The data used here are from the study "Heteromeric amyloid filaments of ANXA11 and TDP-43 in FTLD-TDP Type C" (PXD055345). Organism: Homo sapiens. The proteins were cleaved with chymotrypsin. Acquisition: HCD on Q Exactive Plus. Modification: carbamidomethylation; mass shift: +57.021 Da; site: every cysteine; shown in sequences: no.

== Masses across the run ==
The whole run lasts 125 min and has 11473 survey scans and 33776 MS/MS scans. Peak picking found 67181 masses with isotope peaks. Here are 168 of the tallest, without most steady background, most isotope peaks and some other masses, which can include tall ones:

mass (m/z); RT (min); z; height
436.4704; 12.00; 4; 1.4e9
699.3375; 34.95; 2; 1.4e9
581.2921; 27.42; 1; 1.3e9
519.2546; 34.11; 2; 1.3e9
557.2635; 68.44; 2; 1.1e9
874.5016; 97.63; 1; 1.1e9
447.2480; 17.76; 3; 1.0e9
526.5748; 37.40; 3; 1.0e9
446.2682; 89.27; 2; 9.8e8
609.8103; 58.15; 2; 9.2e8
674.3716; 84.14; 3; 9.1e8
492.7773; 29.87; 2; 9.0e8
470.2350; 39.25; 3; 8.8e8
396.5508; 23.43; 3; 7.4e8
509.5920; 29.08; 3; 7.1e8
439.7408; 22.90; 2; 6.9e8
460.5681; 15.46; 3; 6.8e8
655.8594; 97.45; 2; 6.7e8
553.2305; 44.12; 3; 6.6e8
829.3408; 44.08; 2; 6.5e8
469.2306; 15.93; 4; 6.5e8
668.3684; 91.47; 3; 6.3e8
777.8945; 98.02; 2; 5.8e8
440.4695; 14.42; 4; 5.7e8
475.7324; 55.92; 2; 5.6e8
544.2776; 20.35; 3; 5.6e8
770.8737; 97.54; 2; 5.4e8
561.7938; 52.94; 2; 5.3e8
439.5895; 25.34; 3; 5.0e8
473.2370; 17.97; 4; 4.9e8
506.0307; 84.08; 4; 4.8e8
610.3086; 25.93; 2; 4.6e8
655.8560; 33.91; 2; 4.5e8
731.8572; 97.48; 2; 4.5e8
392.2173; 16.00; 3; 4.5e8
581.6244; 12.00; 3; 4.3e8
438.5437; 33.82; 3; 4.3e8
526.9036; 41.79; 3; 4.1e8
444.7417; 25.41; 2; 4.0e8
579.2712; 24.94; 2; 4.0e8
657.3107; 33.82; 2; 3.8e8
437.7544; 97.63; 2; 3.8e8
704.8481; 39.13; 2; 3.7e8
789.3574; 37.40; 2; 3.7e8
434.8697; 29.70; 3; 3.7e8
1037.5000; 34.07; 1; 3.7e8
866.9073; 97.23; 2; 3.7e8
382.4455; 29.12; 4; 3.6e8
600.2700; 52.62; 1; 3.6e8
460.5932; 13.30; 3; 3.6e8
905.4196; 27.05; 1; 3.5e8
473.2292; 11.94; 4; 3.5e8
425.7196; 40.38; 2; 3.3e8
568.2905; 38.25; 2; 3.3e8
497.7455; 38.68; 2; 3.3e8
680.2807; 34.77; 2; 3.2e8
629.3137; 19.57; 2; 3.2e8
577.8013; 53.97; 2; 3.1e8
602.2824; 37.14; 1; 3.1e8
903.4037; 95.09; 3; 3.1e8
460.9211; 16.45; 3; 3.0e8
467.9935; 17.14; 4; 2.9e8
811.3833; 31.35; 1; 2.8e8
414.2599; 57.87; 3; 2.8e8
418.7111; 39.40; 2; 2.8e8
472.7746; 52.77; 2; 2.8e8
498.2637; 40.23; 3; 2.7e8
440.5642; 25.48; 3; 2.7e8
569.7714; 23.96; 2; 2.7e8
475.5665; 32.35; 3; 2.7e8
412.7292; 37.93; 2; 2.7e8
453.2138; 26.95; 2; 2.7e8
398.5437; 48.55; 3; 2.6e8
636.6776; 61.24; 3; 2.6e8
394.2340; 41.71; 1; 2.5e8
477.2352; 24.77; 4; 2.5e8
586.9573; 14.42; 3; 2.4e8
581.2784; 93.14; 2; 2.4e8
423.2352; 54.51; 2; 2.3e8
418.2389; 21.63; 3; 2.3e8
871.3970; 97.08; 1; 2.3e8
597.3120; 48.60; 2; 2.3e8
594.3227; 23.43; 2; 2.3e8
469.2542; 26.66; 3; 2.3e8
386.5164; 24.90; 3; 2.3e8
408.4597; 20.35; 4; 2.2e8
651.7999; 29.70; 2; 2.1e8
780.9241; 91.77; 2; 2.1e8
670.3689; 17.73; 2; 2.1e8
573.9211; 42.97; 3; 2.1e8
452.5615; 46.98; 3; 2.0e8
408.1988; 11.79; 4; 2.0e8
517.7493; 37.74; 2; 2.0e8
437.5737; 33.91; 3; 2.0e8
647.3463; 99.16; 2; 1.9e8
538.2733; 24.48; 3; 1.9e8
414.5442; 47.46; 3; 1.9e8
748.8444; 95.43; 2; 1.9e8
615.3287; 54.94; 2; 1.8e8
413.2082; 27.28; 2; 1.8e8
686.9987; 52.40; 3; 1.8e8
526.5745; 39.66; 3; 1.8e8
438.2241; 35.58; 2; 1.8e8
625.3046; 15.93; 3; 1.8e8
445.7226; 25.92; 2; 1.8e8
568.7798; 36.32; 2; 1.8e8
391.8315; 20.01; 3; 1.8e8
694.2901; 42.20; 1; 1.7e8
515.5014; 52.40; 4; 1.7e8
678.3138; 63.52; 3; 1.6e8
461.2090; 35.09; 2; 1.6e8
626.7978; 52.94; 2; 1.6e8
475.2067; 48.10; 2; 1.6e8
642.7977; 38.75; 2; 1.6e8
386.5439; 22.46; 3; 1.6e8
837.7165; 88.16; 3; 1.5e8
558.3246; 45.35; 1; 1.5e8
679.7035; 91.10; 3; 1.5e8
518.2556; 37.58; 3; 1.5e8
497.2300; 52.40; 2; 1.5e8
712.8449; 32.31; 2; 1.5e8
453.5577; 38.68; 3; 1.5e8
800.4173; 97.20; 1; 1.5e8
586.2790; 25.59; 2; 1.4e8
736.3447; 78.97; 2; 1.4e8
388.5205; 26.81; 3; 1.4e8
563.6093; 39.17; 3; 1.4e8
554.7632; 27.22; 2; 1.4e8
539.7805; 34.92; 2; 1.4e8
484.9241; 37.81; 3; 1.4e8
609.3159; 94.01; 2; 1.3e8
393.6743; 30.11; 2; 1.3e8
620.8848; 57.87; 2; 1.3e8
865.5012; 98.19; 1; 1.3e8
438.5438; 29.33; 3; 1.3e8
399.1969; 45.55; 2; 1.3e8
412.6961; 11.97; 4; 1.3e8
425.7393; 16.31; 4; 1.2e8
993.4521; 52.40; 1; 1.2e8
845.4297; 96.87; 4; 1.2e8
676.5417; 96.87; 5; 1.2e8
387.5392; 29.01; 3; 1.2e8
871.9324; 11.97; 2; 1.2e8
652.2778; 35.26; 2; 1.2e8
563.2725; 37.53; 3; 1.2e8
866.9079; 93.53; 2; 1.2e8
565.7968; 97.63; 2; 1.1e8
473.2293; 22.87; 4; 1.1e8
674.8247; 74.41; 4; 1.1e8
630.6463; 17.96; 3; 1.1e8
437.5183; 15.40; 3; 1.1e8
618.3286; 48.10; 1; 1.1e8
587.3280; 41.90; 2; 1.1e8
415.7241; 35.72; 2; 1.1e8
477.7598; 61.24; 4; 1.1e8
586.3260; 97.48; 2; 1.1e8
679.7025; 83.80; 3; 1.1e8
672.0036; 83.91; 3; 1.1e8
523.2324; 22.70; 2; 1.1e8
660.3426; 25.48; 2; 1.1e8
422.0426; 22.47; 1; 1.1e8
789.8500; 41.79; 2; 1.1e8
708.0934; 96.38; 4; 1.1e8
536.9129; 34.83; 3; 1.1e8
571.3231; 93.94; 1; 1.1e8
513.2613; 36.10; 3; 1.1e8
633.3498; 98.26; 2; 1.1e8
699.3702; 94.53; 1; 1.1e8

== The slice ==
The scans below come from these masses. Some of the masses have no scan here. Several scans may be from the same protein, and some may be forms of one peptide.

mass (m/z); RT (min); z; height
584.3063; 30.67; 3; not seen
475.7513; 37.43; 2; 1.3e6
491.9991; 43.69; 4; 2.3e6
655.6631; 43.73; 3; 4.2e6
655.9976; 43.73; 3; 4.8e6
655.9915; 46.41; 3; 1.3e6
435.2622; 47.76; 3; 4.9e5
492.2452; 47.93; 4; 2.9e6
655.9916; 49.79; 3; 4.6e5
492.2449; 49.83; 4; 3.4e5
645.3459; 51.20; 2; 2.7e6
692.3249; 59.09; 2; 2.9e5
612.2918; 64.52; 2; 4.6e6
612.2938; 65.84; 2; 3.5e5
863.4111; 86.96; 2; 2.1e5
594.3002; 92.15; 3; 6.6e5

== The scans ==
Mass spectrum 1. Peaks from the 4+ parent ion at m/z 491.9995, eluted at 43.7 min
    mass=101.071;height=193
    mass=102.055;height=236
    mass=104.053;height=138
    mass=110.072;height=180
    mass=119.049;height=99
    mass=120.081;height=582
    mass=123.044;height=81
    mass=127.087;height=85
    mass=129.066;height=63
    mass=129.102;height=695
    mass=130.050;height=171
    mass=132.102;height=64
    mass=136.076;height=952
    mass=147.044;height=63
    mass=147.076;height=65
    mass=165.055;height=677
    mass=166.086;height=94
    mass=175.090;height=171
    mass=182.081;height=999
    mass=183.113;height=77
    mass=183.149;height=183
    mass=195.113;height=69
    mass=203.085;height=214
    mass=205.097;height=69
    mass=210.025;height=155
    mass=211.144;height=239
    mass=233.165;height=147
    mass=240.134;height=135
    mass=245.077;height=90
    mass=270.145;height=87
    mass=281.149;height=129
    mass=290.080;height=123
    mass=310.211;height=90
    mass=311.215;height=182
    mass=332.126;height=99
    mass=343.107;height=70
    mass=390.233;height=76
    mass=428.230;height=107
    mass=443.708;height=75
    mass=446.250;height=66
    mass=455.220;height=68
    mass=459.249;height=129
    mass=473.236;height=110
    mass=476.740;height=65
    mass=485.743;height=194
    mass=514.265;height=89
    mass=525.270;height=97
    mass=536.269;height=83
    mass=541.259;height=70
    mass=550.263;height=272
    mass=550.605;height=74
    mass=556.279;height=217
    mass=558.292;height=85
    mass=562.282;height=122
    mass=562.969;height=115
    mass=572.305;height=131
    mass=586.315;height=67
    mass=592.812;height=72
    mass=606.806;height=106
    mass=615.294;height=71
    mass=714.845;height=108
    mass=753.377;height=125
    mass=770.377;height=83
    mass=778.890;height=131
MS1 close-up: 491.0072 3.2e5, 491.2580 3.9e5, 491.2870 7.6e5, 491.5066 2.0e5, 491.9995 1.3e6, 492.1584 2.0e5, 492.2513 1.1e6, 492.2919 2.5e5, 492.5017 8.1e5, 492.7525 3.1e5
Peptide call: KPNNKAMADELSEKQVY (0.99)
Peak identities: y1 at 182.081; Y immonium at 136.076; b10++ at 550.263; E immonium at 102.055; b9++ at 485.743; Q immonium at 101.071; M immonium at 104.053; b14++ at 778.890; y2 at 281.149; y6 at 753.377; b15+++ at 562.282; internal SEKQ at 473.236; b13++ at 714.845; b8++ at 428.230; b11++ at 606.806; b14-NH3++ at 770.377; b10-H2O++ at 541.259; b9-H2O++ at 476.740

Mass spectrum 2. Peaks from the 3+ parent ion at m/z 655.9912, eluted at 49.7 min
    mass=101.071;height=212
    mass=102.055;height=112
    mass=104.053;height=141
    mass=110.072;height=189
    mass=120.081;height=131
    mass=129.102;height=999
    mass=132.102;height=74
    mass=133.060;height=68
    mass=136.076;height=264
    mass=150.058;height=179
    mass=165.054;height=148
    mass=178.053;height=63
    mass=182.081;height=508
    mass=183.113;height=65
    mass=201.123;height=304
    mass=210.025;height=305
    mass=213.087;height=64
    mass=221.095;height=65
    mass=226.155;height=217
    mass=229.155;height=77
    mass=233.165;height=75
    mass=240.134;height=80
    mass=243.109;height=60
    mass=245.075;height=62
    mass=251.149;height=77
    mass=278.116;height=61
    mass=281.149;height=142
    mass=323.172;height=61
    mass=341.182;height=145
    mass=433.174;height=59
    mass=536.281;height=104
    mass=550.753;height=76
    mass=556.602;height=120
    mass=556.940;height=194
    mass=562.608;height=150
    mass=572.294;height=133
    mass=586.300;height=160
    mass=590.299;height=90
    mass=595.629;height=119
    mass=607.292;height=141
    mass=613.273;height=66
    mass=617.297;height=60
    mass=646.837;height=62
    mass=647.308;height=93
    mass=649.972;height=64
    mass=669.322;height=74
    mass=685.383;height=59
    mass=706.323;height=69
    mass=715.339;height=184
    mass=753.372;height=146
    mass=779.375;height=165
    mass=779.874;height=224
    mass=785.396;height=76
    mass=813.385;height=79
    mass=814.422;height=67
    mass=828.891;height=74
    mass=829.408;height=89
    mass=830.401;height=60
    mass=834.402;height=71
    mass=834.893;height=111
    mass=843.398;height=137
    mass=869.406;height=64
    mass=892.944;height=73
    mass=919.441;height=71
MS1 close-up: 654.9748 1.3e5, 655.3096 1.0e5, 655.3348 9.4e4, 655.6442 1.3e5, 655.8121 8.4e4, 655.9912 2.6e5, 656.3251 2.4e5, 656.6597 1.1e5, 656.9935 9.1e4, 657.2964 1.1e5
Against scan 1, this peptide measures about 0.98 Da heavier. The peaks in common include that scan's y1, y2 and y6. Moved by the same mass, divided by the ion's charge: that scan's b10++ to 550.753, b11++ to 607.292, b13++ to 715.339, b14++ to 779.375.
Peptide call: KPN(+0.98)NKAMADELSEKQVY (0.80) / KPNN(+0.98)KAMADELSEKQVY (0.20)
The fragments leave the site open.
Peak identities under the best match: y1 at 182.081; Y immonium at 136.076; b14++ M+1 at 779.874; b2 at 226.155; Q immonium at 101.071; b13++ at 715.339; b14++ at 779.375; y6 at 753.372; b3 at 341.182; y2 at 281.149; M immonium at 104.053; b11++ at 607.292; b15++ at 843.398; E immonium at 102.055; b15-NH3++ at 834.893; y14++ at 813.385; b7 at 785.396; b10++ at 550.753; b16++ at 892.944; b15-H2O++ at 834.402; y16++ at 919.441; b13-H2O++ at 706.323; b3-H2O at 323.172

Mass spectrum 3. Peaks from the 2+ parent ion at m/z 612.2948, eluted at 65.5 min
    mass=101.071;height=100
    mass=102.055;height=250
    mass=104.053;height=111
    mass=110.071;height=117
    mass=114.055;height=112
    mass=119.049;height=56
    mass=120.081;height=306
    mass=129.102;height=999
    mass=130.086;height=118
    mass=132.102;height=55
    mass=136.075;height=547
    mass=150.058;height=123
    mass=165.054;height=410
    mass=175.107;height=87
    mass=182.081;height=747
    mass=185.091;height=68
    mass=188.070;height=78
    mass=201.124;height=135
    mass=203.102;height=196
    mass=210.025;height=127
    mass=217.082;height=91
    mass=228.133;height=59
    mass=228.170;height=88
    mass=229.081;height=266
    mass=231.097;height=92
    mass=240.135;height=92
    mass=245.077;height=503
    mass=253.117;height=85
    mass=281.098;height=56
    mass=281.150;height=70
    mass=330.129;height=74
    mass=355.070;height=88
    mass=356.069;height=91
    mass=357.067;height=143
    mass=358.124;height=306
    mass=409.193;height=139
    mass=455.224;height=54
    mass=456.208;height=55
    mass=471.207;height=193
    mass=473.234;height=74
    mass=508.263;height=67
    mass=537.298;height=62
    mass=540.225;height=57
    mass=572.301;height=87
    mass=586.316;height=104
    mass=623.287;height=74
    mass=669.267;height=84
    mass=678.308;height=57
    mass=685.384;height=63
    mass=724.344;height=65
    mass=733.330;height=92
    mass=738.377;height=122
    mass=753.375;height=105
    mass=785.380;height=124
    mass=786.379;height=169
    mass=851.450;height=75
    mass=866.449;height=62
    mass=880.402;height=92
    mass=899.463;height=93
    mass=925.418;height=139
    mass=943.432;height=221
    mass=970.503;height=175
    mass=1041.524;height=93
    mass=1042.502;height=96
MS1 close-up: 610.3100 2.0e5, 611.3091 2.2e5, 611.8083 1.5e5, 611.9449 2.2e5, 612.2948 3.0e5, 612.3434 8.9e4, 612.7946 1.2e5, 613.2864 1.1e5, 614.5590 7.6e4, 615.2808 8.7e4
Against scan 1, the neutral mass is about 741.39 Da lighter. The peaks in common include scan 1's y1, y2 and y6.
Peptide call: (+42.01)-ADELSEKQVY (0.99)
Peak identities: y1 at 182.081; Y immonium at 136.075; b3 at 358.124; b2 at 229.081; E immonium at 102.055; b8 at 943.432; b4 at 471.207; b8-H2O at 925.418; b1 at 114.055; y6 at 753.375; Q immonium at 101.071; b9 at 1042.502; b6-H2O at 669.267; a3 at 330.129; internal SEKQ at 473.234; y2 at 281.150; y4 at 537.298; b5-H2O at 540.225

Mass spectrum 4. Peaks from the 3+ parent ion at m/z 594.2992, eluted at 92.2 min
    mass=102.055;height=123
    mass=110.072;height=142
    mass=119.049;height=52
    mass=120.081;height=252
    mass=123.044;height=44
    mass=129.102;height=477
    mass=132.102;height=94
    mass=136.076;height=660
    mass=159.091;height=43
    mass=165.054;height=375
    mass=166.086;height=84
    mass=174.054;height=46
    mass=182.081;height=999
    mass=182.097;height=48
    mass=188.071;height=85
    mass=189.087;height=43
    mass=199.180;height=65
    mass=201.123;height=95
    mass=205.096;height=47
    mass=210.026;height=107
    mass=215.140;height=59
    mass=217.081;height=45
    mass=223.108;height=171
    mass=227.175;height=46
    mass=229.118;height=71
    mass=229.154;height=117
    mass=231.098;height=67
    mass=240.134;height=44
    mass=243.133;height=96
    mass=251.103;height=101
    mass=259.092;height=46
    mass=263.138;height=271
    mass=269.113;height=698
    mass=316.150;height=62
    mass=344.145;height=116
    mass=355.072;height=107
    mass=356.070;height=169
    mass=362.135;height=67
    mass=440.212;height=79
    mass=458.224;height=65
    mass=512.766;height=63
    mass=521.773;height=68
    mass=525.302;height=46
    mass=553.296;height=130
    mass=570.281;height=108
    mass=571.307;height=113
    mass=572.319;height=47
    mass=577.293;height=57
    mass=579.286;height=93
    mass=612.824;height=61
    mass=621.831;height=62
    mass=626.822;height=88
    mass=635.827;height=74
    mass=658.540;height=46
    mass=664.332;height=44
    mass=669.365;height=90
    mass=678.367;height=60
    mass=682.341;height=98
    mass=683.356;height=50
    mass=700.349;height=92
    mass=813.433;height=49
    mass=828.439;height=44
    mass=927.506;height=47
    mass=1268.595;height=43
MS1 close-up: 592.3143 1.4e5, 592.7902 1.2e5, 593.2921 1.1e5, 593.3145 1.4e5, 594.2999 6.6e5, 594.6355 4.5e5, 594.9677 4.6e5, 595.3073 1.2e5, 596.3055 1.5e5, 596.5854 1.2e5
Peptide call: EEKAIEKVDDLLESY (0.99)
Peak identities: y1 at 182.081; y2 at 269.113; Y immonium at 136.076; b5-H2O at 553.296; a1 at 102.055; internal DDL at 344.145; b5 at 571.307; b10-H2O++ at 570.281; y2-H2O at 251.103; b6-H2O at 682.341; internal IE at 243.133; internal DL-CO at 201.123; b10++ at 579.286; b6 at 700.349; b11-H2O++ at 626.822; b4-H2O at 440.212; b11++ at 635.827; internal DL at 229.118; b9++ at 521.773; a2 at 231.098; internal LL-CO at 199.180; b4 at 458.224; b9-H2O++ at 512.766; internal IE-CO at 215.140; b8 at 927.506; b2 at 259.092; internal LL at 227.175; internal ES at 217.081; b7 at 828.439; internal ES-CO at 189.087

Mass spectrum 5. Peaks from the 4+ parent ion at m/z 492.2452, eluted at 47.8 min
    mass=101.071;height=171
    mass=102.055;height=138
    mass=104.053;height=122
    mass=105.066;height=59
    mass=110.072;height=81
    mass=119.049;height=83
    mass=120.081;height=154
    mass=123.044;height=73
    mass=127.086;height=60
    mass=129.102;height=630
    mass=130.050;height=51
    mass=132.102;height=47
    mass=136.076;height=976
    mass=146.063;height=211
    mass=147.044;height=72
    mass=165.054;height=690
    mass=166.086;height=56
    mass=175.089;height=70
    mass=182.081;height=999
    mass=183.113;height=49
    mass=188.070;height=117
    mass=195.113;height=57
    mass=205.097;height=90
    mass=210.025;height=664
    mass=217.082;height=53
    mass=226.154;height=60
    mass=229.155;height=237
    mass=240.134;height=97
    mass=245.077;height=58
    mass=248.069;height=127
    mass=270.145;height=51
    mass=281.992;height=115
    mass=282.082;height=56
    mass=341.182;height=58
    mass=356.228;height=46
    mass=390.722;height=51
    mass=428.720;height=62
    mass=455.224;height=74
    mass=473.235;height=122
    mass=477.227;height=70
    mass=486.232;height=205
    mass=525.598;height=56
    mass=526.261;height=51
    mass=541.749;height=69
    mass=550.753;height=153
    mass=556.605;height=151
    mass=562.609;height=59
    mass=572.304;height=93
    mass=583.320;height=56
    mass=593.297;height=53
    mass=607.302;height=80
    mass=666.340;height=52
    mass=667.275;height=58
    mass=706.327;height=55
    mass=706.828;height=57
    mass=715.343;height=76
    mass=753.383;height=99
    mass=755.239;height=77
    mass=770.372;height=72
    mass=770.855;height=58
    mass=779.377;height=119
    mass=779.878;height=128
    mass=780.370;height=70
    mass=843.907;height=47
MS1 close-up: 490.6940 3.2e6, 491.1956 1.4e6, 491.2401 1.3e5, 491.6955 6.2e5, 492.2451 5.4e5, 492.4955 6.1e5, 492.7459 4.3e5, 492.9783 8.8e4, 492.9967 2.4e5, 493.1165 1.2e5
Against scan 1, this peptide measures about 0.98 Da heavier. The peaks in common include that scan's y1 and y6. Shifted by that mass, divided by the ion's charge: that scan's b8++ to 428.720, b9++ to 486.232, b10++ to 550.753, b11++ to 607.302, b13++ to 715.343.
Peptide call: KPN(+0.98)NKAMADELSEKQVY (0.80) / KPNN(+0.98)KAMADELSEKQVY (0.15)
The fragments leave the site open.
Peak identities under the best match: y1 at 182.081; Y immonium at 136.076; b9++ at 486.232; Q immonium at 101.071; b10++ at 550.753; E immonium at 102.055; b14++ M+1 at 779.878; internal SEKQ at 473.235; M immonium at 104.053; b14++ at 779.377; y6 at 753.383; b11++ at 607.302; b13++ at 715.343; b4 at 455.224; b14-H2O++ at 770.372; b13+++ at 477.227; b10-H2O++ at 541.749; b8++ at 428.720; b2 at 226.154; b15+++ at 562.609; b2-NH3++ at 105.066; b3 at 341.182; b14-NH3++ at 770.855; internal DE at 245.077; b13-NH3++ at 706.828; b5+++ at 195.113; b5 at 583.320; b13-H2O++ at 706.327; internal SE at 217.082; y5 at 666.340; internal PN(+0.98)NKA at 526.261; internal KQV at 356.228

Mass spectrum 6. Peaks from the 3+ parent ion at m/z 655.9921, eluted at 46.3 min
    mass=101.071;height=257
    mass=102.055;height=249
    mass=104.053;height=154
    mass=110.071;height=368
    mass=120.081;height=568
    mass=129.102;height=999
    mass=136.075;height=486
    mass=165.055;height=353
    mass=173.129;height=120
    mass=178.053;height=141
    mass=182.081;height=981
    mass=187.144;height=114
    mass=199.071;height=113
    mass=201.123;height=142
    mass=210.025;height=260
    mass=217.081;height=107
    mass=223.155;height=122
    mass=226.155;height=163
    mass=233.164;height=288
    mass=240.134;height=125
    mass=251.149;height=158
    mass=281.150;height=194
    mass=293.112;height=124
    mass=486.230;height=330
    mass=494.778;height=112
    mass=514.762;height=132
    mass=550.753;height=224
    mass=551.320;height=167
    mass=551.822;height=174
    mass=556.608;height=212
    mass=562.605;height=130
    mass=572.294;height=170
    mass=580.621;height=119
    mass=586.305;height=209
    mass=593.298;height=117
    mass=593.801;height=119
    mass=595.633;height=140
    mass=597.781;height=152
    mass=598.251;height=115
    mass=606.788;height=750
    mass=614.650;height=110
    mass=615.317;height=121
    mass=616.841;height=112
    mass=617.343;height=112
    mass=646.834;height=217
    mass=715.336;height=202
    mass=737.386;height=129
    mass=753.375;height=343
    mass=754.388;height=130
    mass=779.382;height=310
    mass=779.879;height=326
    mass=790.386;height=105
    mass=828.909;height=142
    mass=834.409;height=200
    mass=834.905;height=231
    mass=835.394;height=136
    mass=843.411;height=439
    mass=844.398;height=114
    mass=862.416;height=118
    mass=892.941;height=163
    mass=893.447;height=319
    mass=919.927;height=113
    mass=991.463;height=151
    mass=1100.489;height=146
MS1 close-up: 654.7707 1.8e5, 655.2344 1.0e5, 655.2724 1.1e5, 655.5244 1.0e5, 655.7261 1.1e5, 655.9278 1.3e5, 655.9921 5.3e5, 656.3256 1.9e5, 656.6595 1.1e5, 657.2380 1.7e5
Peptide call: KPNN(+0.98)KAMADELSEKQVY (0.50) / KPN(+0.98)NKAMADELSEKQVY (0.45)
The fragments leave the site open.
Peak identities under the best match: y1 at 182.081; Y immonium at 136.075; b15++ at 843.411; y6 at 753.375; b9++ at 486.230; b14++ M+1 at 779.879; b16++ M+1 at 893.447; b14++ at 779.382; Q immonium at 101.071; E immonium at 102.055; b15-NH3++ at 834.905; b10++ at 550.753; b13++ at 715.336; b15-H2O++ at 834.409; y2 at 281.150; b2 at 226.155; b16++ at 892.941; M immonium at 104.053; b10 at 1100.489

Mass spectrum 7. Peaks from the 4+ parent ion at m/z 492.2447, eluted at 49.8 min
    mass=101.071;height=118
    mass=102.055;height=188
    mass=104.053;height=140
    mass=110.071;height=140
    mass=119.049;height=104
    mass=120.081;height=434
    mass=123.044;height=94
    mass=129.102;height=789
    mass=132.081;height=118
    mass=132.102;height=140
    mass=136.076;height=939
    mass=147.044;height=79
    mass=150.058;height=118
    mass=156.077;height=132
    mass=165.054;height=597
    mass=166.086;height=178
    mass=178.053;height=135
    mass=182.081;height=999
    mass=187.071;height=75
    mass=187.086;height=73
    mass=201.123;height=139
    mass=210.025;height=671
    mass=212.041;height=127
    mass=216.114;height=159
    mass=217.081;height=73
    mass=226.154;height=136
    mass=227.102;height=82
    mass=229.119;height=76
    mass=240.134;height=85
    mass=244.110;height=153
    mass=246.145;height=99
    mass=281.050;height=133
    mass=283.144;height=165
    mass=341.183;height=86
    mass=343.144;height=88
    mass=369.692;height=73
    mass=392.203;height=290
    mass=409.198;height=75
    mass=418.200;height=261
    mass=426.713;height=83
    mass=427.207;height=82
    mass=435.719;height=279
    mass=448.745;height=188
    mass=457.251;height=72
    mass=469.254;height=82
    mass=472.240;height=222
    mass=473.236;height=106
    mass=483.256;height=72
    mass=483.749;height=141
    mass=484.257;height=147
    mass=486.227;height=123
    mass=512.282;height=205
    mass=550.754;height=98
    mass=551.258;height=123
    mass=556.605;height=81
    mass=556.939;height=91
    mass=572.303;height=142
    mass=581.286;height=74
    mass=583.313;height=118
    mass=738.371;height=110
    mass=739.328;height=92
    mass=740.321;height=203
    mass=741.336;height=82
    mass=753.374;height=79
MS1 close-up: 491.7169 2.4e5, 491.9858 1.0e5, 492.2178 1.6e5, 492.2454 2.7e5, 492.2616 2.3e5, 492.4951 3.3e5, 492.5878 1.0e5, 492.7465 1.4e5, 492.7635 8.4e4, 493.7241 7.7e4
Relative to scan 1, this peptide measures about 0.98 Da heavier. Recurring here: that scan's y1 and y6. Moved by the same mass, divided by the ion's charge: scan 1's b9++ to 486.227, b10++ to 550.754.
Peptide call: KPN(+0.98)NKAMADELSEKQVY (0.65) / KPNN(+0.98)KAMADELSEKQVY (0.20)
The fragments leave the site open.
Peak identities under the best match: y1 at 182.081; Y immonium at 136.076; E immonium at 102.055; M immonium at 104.053; b2 at 226.154; b10++ M+1 at 551.258; b9++ at 486.227; b5 at 583.313; Q immonium at 101.071; internal SEKQ at 473.236; b10++ at 550.754; b3 at 341.183; y6 at 753.374; y3 at 409.198

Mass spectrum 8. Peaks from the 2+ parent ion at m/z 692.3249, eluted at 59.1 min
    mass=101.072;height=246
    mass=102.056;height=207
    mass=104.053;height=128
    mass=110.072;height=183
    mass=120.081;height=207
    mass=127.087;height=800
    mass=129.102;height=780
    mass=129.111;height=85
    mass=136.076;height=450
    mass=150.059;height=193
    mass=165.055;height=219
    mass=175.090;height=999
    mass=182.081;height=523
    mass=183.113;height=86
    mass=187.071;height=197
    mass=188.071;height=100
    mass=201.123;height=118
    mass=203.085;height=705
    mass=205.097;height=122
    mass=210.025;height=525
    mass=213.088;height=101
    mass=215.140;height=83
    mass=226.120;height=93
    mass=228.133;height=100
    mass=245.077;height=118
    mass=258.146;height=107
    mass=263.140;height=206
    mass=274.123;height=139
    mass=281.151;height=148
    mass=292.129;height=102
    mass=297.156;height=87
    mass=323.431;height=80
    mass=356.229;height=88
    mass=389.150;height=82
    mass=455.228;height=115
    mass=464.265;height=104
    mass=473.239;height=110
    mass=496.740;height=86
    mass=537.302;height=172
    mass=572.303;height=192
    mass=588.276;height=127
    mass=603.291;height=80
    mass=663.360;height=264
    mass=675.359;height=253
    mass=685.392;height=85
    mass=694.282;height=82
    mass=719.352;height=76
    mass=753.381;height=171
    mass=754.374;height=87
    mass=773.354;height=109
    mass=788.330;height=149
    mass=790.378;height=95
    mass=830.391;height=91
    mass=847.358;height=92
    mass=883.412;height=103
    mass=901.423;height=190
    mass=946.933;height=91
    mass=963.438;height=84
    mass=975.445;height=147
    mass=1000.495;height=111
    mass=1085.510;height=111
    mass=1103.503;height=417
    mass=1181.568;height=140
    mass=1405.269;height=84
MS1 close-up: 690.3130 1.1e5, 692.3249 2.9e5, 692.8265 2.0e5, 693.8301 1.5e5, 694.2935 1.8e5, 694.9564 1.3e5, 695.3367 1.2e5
Compared with scan 1, this peptide measures about 581.33 Da lighter. The peaks in common include that scan's y1, y2 and y6.
Peptide call: AMADELSEKQVY (0.99)
Peak identities: a2 at 175.090; b2 at 203.085; y1 at 182.081; Y immonium at 136.076; b10 at 1103.503; Q immonium at 101.072; E immonium at 102.056; y2-H2O at 263.140; y4 at 537.302; y6 at 753.381; y2 at 281.151; b9 at 975.445; y10 at 1181.568; b3 at 274.123; M immonium at 104.053; b8 at 847.358; internal KQV at 356.229; b4 at 389.150

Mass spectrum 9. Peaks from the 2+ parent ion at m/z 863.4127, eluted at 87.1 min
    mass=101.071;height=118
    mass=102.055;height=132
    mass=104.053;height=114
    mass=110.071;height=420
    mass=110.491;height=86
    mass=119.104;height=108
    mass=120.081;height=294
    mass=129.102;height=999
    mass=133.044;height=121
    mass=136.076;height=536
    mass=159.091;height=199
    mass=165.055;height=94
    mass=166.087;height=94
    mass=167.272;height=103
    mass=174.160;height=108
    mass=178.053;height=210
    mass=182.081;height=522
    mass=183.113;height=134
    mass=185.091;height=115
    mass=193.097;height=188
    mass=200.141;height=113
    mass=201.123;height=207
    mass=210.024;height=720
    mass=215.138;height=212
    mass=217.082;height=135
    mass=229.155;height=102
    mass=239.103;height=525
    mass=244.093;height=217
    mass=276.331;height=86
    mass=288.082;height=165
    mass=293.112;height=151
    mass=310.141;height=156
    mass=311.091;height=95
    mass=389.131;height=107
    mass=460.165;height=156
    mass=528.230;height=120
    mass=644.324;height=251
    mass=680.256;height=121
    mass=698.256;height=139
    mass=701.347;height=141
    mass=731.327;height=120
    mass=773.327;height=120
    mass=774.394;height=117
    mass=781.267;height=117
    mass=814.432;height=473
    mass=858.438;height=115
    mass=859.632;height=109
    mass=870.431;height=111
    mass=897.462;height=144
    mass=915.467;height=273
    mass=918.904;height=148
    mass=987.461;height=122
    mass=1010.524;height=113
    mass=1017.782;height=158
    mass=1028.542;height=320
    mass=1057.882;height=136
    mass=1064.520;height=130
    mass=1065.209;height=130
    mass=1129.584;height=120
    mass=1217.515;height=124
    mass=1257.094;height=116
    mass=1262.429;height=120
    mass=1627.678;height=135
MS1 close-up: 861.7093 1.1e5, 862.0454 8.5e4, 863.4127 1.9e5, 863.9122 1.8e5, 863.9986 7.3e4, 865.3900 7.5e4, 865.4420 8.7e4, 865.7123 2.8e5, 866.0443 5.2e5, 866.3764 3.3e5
Peptide call: KSEDALGLTITDN(+0.98)GAGY (0.90)
Peak identities: Y immonium at 136.076; y2 at 239.103; y1 at 182.081; b8 at 814.432; b10 at 1028.542; b9 at 915.467; b6 at 644.324; internal N(+0.98)GA at 244.093; internal DN(+0.98)G at 288.082; y3 at 310.141; b9-H2O at 897.462; b7 at 701.347; y7 at 698.256; E immonium at 102.055; y7-H2O at 680.256; internal TDN(+0.98)G at 389.131

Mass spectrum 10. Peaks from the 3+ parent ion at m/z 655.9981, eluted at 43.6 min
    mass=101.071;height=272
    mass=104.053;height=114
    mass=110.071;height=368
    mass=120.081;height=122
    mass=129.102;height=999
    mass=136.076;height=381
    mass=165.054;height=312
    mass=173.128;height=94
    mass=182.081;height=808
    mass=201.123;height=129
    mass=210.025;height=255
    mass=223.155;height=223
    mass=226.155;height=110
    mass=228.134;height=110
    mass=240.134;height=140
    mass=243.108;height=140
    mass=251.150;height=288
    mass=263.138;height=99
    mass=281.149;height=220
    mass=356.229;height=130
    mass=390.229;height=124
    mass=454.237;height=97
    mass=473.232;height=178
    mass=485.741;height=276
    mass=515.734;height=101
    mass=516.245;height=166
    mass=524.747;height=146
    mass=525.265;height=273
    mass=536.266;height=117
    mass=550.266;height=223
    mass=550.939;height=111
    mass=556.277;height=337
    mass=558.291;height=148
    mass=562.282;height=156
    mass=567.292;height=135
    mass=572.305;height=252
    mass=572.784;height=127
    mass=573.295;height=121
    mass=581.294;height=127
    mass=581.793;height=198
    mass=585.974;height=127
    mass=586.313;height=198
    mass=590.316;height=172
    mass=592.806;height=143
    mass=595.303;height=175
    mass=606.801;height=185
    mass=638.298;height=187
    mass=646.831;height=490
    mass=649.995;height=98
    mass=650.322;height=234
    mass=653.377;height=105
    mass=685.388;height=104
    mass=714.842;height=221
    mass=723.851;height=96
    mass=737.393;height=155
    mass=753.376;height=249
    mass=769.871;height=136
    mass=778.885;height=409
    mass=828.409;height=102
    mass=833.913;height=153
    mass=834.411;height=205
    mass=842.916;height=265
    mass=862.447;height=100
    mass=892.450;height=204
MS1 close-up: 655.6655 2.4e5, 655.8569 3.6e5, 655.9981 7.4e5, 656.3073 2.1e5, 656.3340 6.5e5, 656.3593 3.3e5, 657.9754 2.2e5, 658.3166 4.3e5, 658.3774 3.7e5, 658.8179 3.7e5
Peptide call: KPNNKAMADELSEKQVY selected as M+1 (0.99)
Peak identities: y1 at 182.081; b14++ at 778.885; Y immonium at 136.076; b9++ at 485.741; Q immonium at 101.071; b15++ at 842.916; y6 at 753.376; b12++ at 650.322; b10++ at 550.266; b13++ at 714.842; y2 at 281.149; b15-NH3++ at 834.411; b16++ at 892.450; b11++ at 606.801; internal SEKQ at 473.232; b15-H2O++ at 833.913; internal KQV at 356.229; M immonium at 104.053; b2 at 226.155; b6 at 653.377; y2-H2O at 263.138; precursor-NH3+++ at 649.995; b4 at 454.237

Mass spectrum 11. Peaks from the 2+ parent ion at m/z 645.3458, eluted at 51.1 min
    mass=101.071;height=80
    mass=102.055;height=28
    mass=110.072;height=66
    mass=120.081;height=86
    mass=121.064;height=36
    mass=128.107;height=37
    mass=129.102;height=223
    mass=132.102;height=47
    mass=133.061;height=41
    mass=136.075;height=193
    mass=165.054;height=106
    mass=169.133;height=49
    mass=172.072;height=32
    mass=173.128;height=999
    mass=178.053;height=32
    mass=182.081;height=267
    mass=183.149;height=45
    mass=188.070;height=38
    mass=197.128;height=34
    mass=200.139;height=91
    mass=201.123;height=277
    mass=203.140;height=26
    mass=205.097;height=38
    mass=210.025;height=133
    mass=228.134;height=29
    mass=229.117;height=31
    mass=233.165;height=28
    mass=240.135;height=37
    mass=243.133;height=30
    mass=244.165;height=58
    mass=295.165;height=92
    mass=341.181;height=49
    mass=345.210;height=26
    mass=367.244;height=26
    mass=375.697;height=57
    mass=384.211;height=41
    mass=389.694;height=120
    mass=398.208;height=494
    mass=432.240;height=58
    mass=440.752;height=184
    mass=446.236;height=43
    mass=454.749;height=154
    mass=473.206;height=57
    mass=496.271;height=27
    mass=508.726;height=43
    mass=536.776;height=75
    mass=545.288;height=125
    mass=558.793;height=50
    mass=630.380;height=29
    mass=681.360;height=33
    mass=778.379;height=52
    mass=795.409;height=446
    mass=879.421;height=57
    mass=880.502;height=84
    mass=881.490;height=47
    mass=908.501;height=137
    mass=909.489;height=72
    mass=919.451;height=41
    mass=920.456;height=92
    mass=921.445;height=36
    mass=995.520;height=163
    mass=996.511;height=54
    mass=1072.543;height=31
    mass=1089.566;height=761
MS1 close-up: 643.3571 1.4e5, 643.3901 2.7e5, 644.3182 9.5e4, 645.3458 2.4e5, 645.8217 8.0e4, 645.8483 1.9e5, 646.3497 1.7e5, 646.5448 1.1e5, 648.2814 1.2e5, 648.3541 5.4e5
Peptide call: TVPIREQGNIY (0.99)
Peak identities: a2 at 173.128; y9 at 1089.566; b2 at 201.123; y1 at 182.081; Y immonium at 136.075; b9 at 995.520; y9++ at 545.288; y2 at 295.165; internal NI-CO at 200.139; Q immonium at 101.071; y9-NH3++ at 536.776; b8-H2O++ at 432.240; y7 at 879.421; internal VP-CO at 169.133; b8 at 881.490; internal VP at 197.128; internal GN at 172.072; y9-NH3 at 1072.543; internal NI at 228.134; E immonium at 102.055; internal PIR at 367.244

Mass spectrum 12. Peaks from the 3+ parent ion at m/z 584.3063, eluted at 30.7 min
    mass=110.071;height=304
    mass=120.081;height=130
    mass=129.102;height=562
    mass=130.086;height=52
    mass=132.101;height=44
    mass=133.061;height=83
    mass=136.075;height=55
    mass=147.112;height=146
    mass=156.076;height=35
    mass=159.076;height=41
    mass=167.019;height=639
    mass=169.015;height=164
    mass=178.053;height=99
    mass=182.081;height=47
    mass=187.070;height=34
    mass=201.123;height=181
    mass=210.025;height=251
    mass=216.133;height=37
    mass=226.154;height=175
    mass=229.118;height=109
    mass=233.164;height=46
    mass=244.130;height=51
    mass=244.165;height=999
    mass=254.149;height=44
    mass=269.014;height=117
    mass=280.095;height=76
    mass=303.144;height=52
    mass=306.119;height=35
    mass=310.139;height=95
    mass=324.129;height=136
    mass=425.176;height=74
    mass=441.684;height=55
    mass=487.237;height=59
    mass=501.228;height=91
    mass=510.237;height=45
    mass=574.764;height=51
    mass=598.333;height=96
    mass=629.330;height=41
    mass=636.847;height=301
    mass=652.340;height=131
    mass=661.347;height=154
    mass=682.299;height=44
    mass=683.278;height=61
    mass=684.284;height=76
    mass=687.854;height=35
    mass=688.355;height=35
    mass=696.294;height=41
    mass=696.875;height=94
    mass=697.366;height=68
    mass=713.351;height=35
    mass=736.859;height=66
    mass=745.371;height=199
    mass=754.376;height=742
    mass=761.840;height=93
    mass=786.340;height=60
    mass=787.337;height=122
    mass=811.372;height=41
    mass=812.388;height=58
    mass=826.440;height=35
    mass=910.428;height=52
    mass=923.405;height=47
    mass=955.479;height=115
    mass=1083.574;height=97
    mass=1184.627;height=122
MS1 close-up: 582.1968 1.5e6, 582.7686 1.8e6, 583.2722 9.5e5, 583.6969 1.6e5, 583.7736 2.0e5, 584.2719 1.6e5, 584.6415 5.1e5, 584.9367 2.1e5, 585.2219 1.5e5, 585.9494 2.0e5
Peptide call: DAHTKEIDLVNRDPK (0.99)
Peak identities: y2 at 244.165; b13++ at 754.376; y1-H2O at 129.102; H immonium at 110.071; b13-H2O++ at 745.371; y2-H2O at 226.154; y1 at 147.112; b3 at 324.129; b4 at 425.176; b8 at 910.428; y1-NH3 at 130.086; a2 at 159.076; y5 at 629.330; b12-NH3++ at 688.355; b12-H2O++ at 687.854; b3-H2O at 306.119; b2 at 187.070

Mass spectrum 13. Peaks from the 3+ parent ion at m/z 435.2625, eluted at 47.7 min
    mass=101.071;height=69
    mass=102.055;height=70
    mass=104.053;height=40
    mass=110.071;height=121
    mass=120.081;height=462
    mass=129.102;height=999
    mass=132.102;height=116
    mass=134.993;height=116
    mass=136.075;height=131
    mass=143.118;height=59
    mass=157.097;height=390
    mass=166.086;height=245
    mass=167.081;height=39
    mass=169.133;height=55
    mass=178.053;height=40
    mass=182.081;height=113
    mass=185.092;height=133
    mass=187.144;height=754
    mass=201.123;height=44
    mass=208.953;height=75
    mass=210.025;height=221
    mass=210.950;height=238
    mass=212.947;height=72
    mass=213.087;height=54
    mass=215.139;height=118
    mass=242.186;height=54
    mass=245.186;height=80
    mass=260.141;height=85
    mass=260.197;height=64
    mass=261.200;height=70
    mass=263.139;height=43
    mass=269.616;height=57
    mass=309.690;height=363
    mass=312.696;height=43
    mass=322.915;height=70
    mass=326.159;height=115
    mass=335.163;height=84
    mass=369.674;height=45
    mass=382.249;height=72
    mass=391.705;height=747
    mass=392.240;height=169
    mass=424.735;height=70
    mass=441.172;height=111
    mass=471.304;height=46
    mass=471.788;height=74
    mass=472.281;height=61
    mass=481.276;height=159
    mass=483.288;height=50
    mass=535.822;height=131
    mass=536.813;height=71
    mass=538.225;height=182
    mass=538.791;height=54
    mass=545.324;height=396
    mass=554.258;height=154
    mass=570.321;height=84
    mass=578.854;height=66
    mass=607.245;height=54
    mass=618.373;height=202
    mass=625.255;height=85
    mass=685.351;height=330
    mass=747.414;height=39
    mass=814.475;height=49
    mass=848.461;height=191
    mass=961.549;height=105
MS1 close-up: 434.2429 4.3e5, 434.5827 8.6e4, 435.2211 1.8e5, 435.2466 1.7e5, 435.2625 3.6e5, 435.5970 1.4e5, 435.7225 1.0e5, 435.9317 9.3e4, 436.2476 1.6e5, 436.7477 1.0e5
Peptide call: TLKLTEPRKAF (0.99)
Peak identities: a2 at 187.144; F immonium at 120.081; y9++ at 545.324; y5++ at 309.690; y1 at 166.086; y5 at 618.373; y7 at 848.461; y8++ at 481.276; b2 at 215.139; y8 at 961.549; y9-NH3++ at 536.813; y7++ at 424.735; E immonium at 102.055; y6 at 747.414

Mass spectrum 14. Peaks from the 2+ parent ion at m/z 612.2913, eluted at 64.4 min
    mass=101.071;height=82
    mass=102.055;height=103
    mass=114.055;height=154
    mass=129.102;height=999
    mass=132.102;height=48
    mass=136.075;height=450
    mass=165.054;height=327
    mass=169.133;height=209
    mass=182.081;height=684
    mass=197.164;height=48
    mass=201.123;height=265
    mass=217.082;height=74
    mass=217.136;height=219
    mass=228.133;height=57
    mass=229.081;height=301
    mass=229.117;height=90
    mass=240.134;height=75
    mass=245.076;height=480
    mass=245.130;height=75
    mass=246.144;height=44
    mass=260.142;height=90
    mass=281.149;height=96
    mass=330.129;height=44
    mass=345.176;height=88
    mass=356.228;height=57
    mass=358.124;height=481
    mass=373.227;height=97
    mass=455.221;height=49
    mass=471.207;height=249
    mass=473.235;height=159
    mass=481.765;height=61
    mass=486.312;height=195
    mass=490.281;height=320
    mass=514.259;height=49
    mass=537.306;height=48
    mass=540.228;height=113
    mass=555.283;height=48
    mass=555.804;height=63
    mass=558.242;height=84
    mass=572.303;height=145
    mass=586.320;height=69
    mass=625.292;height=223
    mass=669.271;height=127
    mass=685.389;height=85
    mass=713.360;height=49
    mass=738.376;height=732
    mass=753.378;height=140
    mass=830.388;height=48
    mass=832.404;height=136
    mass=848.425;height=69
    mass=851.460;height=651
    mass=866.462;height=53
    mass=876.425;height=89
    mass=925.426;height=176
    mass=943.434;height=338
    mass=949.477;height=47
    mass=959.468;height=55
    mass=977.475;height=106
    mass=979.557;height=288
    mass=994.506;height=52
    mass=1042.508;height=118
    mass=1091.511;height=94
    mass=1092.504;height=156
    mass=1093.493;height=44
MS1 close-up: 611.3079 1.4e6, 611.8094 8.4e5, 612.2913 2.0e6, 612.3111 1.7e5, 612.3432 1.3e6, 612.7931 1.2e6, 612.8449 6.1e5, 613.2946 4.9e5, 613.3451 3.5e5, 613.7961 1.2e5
The same precursor as scan 3. Recurring here: scan 3's b3, b4, b8, b9, y1, y2, y4 and y6.
Peptide call: (+42.01)-ADELSEKQVY (0.99)
Peak identities: y1 at 182.081; b3 at 358.124; Y immonium at 136.075; b8 at 943.434; b2 at 229.081; b4 at 471.207; b8-H2O at 925.426; internal SEKQ at 473.235; b1 at 114.055; y6 at 753.378; b6-H2O at 669.271; b9 at 1042.508; b5-H2O at 540.228; E immonium at 102.055; y2 at 281.149; internal SEK at 345.176; b5 at 558.242; Q immonium at 101.071; internal KQV at 356.228; y7 at 866.462; y4 at 537.306; y9-NH3 at 1093.493; a3 at 330.129
Probably mixed in: LMKILTERGY (2+), giving b2 at 245.130; b3 at 373.227; b4 at 486.312; y5 at 625.292; y6 at 738.376; y7 at 851.460; y8 at 979.557

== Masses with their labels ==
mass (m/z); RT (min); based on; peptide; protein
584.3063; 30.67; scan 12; DAHTKEIDLVNRDPK; CAV1
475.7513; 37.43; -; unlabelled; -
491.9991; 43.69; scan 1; KPNNKAMADELSEKQVY; CAV1
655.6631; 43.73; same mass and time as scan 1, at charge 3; KPNNKAMADELSEKQVY; CAV1
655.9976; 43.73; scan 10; KPNNKAMADELSEKQVY selected as M+1; CAV1
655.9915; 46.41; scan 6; KPNN(+0.98)KAMADELSEKQVY (site uncertain); CAV1
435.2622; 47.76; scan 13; TLKLTEPRKAF; GIPC1
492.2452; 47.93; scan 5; KPN(+0.98)NKAMADELSEKQVY (site uncertain); CAV1
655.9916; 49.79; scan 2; KPN(+0.98)NKAMADELSEKQVY (site uncertain); CAV1
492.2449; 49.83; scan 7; KPN(+0.98)NKAMADELSEKQVY (site uncertain); CAV1
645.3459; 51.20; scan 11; TVPIREQGNIY; CAV1
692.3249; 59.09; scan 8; AMADELSEKQVY; CAV1
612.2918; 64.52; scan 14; (+42.01)-ADELSEKQVY; CAV1
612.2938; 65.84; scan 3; (+42.01)-ADELSEKQVY; CAV1
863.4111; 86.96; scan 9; KSEDALGLTITDN(+0.98)GAGY; GIPC1
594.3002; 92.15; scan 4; EEKAIEKVDDLLESY; GIPC1

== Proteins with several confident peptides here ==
- Scans 1, 2, 3, 5, 6, 7, 8, 10, 11, 12 and 14: 5 peptides of Caveolin-1 (CAV1, Q03135). These scans cover residues 15-57 of its 178 residues.
- Scans 4, 9 and 13: 3 peptides of PDZ domain-containing protein GIPC1 (GIPC1, O14908). These scans cover residues 138-154, 208-218 and 261-275 of its 333 residues.